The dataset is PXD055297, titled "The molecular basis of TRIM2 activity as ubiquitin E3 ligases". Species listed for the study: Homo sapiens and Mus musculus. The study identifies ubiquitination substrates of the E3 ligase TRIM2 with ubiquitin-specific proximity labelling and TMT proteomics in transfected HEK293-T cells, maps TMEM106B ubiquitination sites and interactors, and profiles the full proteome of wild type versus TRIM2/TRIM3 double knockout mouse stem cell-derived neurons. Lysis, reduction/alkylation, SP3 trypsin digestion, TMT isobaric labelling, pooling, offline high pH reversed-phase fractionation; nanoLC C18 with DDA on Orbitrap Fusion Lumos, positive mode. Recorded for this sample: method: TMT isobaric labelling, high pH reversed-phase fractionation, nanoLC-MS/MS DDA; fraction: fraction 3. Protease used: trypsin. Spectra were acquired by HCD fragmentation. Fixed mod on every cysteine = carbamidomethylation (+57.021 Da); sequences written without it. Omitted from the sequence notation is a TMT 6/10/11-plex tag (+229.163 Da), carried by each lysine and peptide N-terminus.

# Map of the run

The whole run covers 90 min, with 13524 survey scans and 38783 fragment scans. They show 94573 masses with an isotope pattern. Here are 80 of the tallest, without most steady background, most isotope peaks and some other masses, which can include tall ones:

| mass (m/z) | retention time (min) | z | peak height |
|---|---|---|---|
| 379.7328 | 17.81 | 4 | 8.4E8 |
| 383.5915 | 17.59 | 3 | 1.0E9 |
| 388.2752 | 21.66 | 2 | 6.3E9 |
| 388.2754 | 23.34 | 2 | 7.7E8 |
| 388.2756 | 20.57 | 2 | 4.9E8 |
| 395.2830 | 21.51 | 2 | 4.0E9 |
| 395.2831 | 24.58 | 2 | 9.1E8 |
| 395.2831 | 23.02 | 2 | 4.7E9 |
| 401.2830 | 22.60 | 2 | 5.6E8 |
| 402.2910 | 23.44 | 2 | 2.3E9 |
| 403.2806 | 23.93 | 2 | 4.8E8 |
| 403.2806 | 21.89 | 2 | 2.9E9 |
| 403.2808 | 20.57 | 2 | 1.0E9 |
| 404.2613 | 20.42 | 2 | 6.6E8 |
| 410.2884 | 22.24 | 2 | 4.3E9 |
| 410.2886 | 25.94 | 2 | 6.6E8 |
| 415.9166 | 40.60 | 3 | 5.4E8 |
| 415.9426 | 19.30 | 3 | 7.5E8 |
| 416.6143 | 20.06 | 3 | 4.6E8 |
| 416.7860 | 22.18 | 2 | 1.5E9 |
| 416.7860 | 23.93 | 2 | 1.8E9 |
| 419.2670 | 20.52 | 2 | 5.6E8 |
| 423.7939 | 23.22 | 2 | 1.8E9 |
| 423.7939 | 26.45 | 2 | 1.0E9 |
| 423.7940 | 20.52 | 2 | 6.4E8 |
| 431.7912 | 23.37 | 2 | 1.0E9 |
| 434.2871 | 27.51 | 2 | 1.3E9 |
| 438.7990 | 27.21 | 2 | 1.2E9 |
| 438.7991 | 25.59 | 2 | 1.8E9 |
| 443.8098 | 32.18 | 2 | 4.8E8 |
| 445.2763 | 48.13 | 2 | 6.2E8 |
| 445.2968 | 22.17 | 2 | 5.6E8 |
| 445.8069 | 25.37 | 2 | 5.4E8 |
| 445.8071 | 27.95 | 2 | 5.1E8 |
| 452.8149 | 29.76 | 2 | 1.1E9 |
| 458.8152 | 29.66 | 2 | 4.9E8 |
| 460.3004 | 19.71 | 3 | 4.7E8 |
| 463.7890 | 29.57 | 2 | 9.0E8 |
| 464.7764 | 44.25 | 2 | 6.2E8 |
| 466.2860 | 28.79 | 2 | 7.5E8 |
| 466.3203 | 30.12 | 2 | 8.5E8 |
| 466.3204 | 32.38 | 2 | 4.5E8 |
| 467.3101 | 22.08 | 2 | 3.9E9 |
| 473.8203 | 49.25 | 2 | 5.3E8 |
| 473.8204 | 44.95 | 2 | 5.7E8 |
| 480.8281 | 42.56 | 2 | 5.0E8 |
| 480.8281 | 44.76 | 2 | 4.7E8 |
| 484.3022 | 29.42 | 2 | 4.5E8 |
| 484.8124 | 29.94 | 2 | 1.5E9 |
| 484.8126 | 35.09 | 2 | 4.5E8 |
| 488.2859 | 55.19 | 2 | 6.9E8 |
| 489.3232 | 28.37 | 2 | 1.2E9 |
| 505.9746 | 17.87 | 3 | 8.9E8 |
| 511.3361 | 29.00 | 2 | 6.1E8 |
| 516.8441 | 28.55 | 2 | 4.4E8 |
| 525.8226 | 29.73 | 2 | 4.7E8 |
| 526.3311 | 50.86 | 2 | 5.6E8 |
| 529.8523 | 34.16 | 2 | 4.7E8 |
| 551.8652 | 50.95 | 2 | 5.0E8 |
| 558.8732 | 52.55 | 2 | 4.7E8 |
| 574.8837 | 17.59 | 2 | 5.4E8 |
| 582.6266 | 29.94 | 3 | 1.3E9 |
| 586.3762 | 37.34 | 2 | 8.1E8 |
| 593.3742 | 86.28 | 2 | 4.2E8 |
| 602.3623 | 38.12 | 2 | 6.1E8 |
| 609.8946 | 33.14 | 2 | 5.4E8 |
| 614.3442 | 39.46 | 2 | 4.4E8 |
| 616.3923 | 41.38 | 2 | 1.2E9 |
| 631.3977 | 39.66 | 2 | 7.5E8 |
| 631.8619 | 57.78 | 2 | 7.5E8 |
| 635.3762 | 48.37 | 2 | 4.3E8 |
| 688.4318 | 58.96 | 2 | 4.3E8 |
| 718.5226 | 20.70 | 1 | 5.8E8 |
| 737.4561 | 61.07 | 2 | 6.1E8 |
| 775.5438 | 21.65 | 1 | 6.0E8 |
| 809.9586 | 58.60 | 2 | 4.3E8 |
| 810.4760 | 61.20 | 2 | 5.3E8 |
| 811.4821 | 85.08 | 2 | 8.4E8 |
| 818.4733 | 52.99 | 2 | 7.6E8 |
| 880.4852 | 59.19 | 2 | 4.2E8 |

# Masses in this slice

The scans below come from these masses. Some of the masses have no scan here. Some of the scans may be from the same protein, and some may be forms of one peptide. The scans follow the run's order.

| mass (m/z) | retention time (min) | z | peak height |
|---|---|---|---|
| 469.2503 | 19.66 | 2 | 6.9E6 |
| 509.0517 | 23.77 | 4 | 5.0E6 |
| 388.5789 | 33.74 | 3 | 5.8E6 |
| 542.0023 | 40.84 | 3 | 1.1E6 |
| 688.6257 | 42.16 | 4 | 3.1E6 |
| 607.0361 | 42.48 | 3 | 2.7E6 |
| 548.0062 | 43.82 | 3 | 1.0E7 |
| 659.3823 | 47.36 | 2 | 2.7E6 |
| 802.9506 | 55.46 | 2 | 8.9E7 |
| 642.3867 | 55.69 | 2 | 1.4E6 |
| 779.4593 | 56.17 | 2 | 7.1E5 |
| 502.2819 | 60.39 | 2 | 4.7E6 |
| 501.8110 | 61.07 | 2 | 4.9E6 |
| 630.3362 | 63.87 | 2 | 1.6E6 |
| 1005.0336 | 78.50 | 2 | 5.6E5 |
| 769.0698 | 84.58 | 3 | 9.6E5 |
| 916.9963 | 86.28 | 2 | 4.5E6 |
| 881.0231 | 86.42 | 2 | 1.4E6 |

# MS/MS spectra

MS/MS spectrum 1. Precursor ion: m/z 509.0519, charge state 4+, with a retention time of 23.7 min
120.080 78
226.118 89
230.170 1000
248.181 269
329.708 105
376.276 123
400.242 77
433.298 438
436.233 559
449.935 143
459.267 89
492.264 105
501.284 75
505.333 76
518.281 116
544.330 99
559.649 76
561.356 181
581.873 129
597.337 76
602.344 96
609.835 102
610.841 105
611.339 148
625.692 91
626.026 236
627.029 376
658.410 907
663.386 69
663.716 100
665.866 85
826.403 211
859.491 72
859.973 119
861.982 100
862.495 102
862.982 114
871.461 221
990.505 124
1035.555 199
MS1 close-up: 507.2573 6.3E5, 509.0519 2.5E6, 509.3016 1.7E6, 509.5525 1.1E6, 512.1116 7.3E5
What it could be:
1. GGR(me2)GGGGDFKPQGK, probability 35%
2. something unlisted, probability 65%
Explained peaks:
- whole tag, 230.17
- y4, 658.41
- b8^2+, 436.23
- y2, 433.30
- b8, 871.46
- y3, 561.36
- y6^2+, 581.87
- y1, 376.28
- y4^2+, 329.71
- y3-17, 544.33
- b10^3+, 459.27
- F immonium, 120.08

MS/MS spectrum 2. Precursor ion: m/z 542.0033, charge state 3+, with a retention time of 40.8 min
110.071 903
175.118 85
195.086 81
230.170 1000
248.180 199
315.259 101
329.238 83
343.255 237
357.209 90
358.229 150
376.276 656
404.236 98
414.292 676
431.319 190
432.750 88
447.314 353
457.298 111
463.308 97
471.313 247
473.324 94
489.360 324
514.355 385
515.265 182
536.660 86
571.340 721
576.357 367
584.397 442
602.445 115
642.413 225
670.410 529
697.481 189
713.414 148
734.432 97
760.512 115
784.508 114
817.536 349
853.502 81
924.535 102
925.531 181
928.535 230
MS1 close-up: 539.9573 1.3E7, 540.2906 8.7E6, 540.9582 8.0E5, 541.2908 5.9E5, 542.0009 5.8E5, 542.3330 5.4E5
What it could be:
1. VAGNVHGGTILK, probability 99%
Explained peaks:
- whole tag, 230.17
- H immonium, 110.07
- b4, 571.34
- y1, 376.28
- b5, 670.41
- y6, 817.54
- y2, 489.36
- a5, 642.41
- y5, 760.51
- y3, 602.45
- b3, 457.30
- b6^2+, 404.24
- b7^2+, 432.75
- b1, 329.24

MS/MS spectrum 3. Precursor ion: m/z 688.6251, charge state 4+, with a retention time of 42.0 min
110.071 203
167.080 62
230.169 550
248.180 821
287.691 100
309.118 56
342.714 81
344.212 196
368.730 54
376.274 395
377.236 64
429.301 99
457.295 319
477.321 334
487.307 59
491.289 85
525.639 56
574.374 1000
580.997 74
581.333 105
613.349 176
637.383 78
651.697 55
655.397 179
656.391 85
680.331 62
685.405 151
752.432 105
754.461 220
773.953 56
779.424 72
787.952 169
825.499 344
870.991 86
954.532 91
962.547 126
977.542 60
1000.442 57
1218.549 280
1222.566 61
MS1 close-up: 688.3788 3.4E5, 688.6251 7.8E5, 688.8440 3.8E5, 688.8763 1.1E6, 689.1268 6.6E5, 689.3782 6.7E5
What it could be: unassigned

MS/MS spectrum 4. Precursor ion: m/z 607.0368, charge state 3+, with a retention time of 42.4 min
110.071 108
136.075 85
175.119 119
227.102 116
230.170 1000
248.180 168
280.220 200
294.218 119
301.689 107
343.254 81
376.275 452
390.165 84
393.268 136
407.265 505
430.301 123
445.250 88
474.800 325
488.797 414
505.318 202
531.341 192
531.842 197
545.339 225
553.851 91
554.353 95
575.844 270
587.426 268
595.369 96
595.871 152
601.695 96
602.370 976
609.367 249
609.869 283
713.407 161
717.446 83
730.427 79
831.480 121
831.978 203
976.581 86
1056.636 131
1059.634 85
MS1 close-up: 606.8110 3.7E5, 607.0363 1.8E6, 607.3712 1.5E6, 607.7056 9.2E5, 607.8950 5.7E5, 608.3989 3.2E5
What it could be:
1. KPEYLQPEK, probability 99%
Explained peaks:
- whole tag, 230.17
- y3, 602.37
- b3^2+, 407.27
- y1, 376.28
- b4^2+, 488.80
- b6^2+ M+1, 609.87
- b1, 587.43
- b6^2+, 609.37
- b5^2+, 545.34
- y2, 505.32
- y4-17, 713.41
- b1^2+, 294.22
- internal-PE, 227.10
- y3^2+, 301.69
- b4, 976.58
- Y immonium, 136.08
- internal-PEY, 390.17
- y4, 730.43

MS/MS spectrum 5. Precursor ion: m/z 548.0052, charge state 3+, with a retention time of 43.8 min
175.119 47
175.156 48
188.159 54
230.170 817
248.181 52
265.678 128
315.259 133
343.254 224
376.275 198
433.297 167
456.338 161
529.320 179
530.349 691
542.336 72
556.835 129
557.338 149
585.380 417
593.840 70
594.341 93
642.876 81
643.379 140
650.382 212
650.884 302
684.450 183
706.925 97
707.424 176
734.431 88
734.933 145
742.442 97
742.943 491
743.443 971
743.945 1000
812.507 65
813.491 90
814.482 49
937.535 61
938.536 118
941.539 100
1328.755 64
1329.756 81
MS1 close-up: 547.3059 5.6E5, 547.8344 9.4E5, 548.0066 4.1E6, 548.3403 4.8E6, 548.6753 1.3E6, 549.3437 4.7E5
What it could be:
1. LLEVQGSRPGK, probability 99%
Explained peaks:
- whole tag, 230.17
- y3, 530.35
- b3, 585.38
- y10^2+ M+1, 650.88
- b1, 343.25
- y10^2+, 650.38
- y1, 376.28
- b4, 684.45
- y8^2+, 529.32
- y2, 433.30
- b2, 456.34
- b8^2+ M+1, 557.34
- a1, 315.26
- b8^2+, 556.84
- y3^2+, 265.68
- y7-17, 941.54
- y9^2+ M+1, 594.34
- p-17^3+, 542.34
- y9^2+, 593.84
- b5, 812.51

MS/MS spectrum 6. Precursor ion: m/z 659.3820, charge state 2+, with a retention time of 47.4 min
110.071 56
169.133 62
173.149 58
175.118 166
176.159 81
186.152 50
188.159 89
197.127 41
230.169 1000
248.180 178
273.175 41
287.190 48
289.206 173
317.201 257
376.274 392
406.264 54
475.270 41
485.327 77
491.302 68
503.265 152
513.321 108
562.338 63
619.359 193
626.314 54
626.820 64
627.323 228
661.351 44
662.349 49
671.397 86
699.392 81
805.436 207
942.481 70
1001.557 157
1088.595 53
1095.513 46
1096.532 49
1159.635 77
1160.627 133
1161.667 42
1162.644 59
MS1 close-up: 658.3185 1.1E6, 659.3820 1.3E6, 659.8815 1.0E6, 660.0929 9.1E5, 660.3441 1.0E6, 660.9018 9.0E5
What it could be:
1. SPVWGADK, probability 99%
Explained peaks:
- whole tag, 230.17
- y1, 376.27
- b1, 317.20
- y5, 805.44
- y4, 619.36
- a1, 289.21
- y7, 1001.56
- b3, 513.32
- a3, 485.33
- b7, 942.48
- y2, 491.30
- y3, 562.34

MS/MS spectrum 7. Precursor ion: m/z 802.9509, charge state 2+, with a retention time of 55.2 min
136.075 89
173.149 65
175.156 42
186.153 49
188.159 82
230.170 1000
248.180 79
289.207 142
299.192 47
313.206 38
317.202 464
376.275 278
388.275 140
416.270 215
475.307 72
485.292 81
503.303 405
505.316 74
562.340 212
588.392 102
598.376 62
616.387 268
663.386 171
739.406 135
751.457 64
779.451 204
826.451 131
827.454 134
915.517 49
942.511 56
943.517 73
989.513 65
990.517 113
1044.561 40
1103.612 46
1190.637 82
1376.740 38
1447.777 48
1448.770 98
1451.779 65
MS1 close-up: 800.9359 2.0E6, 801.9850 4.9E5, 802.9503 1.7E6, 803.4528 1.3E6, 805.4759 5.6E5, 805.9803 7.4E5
What it could be:
1. SVSLYYTGEK, probability 99%
Explained peaks:
- whole tag, 230.17
- b1, 317.20
- b3, 503.30
- y1, 376.28
- b4, 616.39
- b2, 416.27
- y3, 562.34
- b5, 779.45
- y4, 663.39
- a1, 289.21
- a2, 388.28
- y5 M+1, 827.45
- y5, 826.45
- a4, 588.39
- Y immonium, 136.08
- b3-18, 485.29
- y2, 505.32
- a3, 475.31
- y6, 989.51
- a5, 751.46
- b4-18, 598.38
- b6, 942.51

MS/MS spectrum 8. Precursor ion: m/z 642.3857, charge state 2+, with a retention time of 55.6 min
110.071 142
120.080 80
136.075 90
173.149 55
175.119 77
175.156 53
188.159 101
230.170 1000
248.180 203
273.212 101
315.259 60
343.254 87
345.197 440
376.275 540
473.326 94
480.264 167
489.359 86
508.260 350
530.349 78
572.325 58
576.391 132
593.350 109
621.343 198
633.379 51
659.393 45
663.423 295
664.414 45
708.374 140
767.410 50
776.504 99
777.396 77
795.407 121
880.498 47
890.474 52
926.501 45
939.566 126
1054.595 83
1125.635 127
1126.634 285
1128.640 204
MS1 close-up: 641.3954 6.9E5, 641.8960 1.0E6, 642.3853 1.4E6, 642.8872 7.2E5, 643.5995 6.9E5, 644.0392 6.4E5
What it could be:
1. DYISSLK, probability 50%
2. DYLSSLK, probability 50%
I/L variants: identical fragment masses.
Explained peaks under the best match:
- whole tag, 230.17
- y1, 376.28
- b1, 345.20
- b2, 508.26
- y4, 663.42
- b3, 621.34
- a2, 480.26
- b4, 708.37
- y3, 576.39
- y6, 939.57
- b5, 795.41
- a3, 593.35
- y5, 776.50
- Y immonium, 136.08
- y2, 489.36
- b5-18, 777.40
- b6-18, 890.47
- p-18^2+, 633.38
- a5, 767.41

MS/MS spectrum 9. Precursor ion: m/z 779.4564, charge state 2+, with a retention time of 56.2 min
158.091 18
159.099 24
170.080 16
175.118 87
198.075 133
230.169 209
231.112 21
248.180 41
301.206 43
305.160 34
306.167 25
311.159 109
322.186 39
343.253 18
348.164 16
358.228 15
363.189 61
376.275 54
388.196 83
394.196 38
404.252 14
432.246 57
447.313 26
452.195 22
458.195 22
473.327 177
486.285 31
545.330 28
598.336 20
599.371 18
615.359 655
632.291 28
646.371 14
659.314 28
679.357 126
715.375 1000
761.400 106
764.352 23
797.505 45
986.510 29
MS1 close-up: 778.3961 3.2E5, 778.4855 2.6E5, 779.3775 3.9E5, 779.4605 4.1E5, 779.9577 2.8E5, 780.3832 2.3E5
What it could be:
1. AMLTDPGAVPK, probability 99%
Explained peaks:
- whole tag, 230.17
- y2, 473.33
- b5, 761.40
- b2, 432.25
- y1, 376.28
- y6, 797.51
- b1, 301.21
- b8, 986.51
- b3, 545.33
- a2, 404.25
- b4, 646.37

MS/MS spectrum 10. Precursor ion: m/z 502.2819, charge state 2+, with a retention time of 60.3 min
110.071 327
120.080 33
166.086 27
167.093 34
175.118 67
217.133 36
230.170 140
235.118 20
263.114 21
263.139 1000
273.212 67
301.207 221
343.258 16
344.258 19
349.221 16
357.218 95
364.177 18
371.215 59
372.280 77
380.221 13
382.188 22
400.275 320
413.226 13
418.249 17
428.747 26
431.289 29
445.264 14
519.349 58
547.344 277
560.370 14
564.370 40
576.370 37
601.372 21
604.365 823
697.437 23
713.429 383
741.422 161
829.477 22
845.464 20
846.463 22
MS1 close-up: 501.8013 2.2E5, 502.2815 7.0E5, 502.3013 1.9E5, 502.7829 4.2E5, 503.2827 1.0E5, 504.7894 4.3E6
What it could be:
1. AVFGHPF, probability 98%
Explained peaks:
- y2, 263.14
- b4, 604.37
- a5, 713.43
- H immonium, 110.07
- b2, 400.28
- b3, 547.34
- b1, 301.21
- b5, 741.42
- whole tag, 230.17
- a2, 372.28
- a1, 273.21
- b5^2+, 371.22
- a3, 519.35
- a4, 576.37
- F immonium, 120.08
- y1, 166.09
- y3-18, 382.19
- internal-HP, 235.12

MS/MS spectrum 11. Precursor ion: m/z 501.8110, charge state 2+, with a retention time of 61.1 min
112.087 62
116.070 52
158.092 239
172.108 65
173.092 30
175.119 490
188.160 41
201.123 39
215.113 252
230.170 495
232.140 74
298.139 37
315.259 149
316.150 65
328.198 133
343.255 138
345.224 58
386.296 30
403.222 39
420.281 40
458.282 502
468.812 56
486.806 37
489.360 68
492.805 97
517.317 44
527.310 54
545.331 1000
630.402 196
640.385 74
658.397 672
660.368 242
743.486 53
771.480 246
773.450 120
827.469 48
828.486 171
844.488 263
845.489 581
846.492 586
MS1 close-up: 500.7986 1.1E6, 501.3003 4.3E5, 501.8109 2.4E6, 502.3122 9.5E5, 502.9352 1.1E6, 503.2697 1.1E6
What it could be:
1. IDSLLGR, probability 45%
2. LDSIIGR, probability 45%
I/L variants: identical fragment masses.
Explained peaks under the best match:
- b4, 658.40
- b2, 458.28
- whole tag, 230.17
- y1, 175.12
- y2-17, 215.11
- b5, 771.48
- y6, 660.37
- y1-17, 158.09
- a4, 630.40
- a1, 315.26
- b1, 343.26
- y3-17, 328.20
- p-18^2+, 492.81
- y2, 232.14
- b4-18, 640.39
- internal-DSL, 316.15
- R-17 immonium, 112.09
- y3, 345.22
- a5, 743.49
- a3, 517.32
- internal-SL, 201.12
- internal-DSL-18, 298.14

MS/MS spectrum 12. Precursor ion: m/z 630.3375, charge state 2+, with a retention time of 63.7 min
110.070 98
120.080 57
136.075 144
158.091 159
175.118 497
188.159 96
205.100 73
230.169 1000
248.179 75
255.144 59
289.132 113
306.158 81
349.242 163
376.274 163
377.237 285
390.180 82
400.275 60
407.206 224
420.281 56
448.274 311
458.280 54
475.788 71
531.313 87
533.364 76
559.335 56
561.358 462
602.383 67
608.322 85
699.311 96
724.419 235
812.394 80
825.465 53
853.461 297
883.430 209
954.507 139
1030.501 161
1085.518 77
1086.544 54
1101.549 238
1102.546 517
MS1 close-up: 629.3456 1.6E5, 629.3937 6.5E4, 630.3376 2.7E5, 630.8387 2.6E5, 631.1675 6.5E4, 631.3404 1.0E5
What it could be:
1. FAIYETMR, probability 99%
Explained peaks:
- whole tag, 230.17
- y1, 175.12
- b3, 561.36
- b2, 448.27
- b5, 853.46
- b1, 377.24
- b4, 724.42
- y3, 407.21
- y7, 883.43
- a1, 349.24
- y1-17, 158.09
- Y immonium, 136.08
- b6, 954.51
- y2-17, 289.13
- y5, 699.31
- y3-17, 390.18
- y2, 306.16
- y6, 812.39
- a3, 533.36
- F immonium, 120.08
- a2, 420.28
- a5, 825.47

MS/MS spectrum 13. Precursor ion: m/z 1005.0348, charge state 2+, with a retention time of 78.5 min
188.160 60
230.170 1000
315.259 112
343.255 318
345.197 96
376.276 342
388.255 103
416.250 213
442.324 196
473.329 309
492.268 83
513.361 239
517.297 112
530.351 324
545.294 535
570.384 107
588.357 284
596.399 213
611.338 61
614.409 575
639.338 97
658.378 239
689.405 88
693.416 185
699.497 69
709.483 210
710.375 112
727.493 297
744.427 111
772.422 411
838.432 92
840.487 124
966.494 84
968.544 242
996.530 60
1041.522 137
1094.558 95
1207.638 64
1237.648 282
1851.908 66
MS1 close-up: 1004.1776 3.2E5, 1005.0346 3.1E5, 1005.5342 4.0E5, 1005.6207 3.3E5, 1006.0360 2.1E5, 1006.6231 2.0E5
What it could be:
1. WELNPGDGAFYGPK, probability 99%
Explained peaks:
- whole tag, 230.17
- b2, 545.29
- b4, 772.42
- y1, 376.28
- y3, 530.35
- y2, 473.33
- y10, 1237.65
- y7, 968.54
- b3, 658.38
- b1, 416.25
- y4, 693.42
- b7, 1041.52
- y5, 840.49
- a2, 517.30
- a4, 744.43
- a1, 388.26

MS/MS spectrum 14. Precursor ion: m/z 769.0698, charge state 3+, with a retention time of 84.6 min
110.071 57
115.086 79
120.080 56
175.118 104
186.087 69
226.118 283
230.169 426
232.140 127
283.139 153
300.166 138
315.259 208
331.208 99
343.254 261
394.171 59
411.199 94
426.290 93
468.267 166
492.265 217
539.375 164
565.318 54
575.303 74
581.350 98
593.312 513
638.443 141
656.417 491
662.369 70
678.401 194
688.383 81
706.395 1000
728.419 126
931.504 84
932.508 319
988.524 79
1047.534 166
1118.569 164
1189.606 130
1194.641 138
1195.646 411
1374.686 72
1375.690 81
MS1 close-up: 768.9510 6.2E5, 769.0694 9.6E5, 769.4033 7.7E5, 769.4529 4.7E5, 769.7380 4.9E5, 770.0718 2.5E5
What it could be:
1. FDTLPQGQAADGFFLHVGR, probability 99%
Explained peaks:
- b4, 706.40
- b3, 593.31
- whole tag, 230.17
- y8, 932.51
- internal-PQ, 226.12
- b2, 492.27
- a4, 678.40
- y4, 468.27
- y9, 1047.53
- y10, 1118.57
- internal-PQG, 283.14
- y11, 1189.61
- y2, 232.14
- y6, 728.42
- y1, 175.12
- y3, 331.21
- y5, 581.35
- internal-PQGQ, 411.20
- b6, 931.50
- y13 M+1, 1375.69
- b4-18, 688.38
- b7, 988.52
- b3-18, 575.30
- y13, 1374.69
- internal-QG, 186.09
- H immonium, 110.07
- F immonium, 120.08
- a3, 565.32

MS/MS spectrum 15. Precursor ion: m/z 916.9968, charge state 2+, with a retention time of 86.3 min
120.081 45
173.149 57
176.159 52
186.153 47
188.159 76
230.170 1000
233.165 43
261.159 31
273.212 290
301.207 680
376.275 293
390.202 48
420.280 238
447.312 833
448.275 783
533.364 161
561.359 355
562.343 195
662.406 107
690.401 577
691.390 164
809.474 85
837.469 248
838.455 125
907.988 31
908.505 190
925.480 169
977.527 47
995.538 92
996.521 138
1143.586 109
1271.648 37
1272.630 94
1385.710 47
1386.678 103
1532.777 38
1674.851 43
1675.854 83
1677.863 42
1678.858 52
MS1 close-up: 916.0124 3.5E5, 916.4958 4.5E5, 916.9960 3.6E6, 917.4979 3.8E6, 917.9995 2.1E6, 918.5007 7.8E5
What it could be:
1. AFIEFASFEDAK, probability 99%
Explained peaks:
- whole tag, 230.17
- y2, 447.31
- b2, 448.28
- b1, 301.21
- b4, 690.40
- b3, 561.36
- y1, 376.28
- a1, 273.21
- b5, 837.47
- a2, 420.28
- y3, 562.34
- b6, 908.51
- y6, 925.48
- a3, 533.36
- y7, 996.52
- y5, 838.46
- y8, 1143.59
- a4, 662.41
- b10, 1386.68
- y9, 1272.63
- b7, 995.54
- a5, 809.47
- internal-FIE, 390.20
- y10, 1385.71
- b7-18, 977.53
- F immonium, 120.08
- internal-FI-28, 233.17
- y11, 1532.78
- b9, 1271.65
- internal-FI, 261.16
- p-18^2+, 907.99

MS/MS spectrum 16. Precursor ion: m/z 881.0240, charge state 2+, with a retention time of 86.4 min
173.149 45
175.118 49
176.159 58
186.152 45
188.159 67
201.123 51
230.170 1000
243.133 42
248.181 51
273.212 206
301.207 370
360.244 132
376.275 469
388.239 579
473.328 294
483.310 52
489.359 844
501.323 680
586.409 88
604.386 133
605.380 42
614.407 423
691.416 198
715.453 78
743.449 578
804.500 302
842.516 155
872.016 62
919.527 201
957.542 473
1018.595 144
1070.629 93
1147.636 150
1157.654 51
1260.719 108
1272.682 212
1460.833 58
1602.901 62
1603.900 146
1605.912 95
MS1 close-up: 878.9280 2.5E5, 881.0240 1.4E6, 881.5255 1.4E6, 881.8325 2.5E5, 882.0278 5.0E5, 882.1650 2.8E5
What it could be:
1. ASLIEVDLSDLK, probability 99%
Explained peaks:
- whole tag, 230.17
- y2, 489.36
- b3, 501.32
- b2, 388.24
- b5, 743.45
- b7, 957.54
- y1, 376.28
- b4, 614.41
- b1, 301.21
- y5, 804.50
- a3, 473.33
- b10, 1272.68
- a1, 273.21
- y6, 919.53
- y4, 691.42
- b6, 842.52
- y8, 1147.64
- y7, 1018.60
- y3, 604.39
- a2, 360.24
- y9, 1260.72
- b8, 1070.63
- a4, 586.41
- a5, 715.45
- p-18^2+, 872.02
- y11, 1460.83
- b3-18, 483.31
- b9, 1157.65
- internal-SL, 201.12
- internal-IE, 243.13

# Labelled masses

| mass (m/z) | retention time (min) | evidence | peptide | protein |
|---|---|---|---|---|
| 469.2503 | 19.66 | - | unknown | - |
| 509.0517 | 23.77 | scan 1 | GGR(me2)GGGGDFKPQGK (only a guess) | Ncl, if the peptide is right |
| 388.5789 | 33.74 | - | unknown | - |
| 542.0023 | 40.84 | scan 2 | VAGNVHGGTILK | Acot7 |
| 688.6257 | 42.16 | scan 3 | unknown | - |
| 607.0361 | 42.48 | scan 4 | KPEYLQPEK | Zdhhc3 |
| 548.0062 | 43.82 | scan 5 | LLEVQGSRPGK | Ppp1ca |
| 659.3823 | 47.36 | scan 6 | SPVWGADK | Macroh2a1 |
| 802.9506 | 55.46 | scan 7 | SVSLYYTGEK | Ncl |
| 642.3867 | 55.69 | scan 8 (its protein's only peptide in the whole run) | DYISSLK (I or L uncertain) | Ralgps2 (or a close relative) (rests on one peptide) |
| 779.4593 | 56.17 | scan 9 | AMLTDPGAVPK | Zdhhc3 |
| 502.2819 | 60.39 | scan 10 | AVFGHPF | Zdhhc3 |
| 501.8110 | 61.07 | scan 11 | IDSLLGR (I or L uncertain) | Ppp1ca (or a close relative) |
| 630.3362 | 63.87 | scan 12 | FAIYETMR | Slc25a10 |
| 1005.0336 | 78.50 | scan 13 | WELNPGDGAFYGPK | Tars1 |
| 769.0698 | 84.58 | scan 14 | FDTLPQGQAADGFFLHVGR | Camsap1 |
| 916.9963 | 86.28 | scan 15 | AFIEFASFEDAK | Ncl |
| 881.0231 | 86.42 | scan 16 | ASLIEVDLSDLK | Camsap1 |

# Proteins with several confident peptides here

- Scans 4, 9 and 10: 3 peptides of Palmitoyltransferase ZDHHC3 (Zdhhc3, Q8R173). These scans cover residues 15-23, 97-107 and 270-276 of its 299 residues.
- Scans 5 and 11: 2 peptides of Serine/threonine-protein phosphatase PP1-alpha catalytic subunit (Ppp1ca, P62137). These scans cover residues 9-26 of its 330 residues. 1 of the peptides could also come from a close relative.
- Scans 7 and 15: 2 peptides of Nucleolin (Ncl, P09405). These scans cover residues 460-469 and 527-538 of its 707 residues. Scan 1 may belong here too.
- Scans 14 and 16: 2 peptides of Calmodulin-regulated spectrin-associated protein 1 (Camsap1, A2AHC3). These scans cover residues 686-704 and 1212-1223 of its 1581 residues.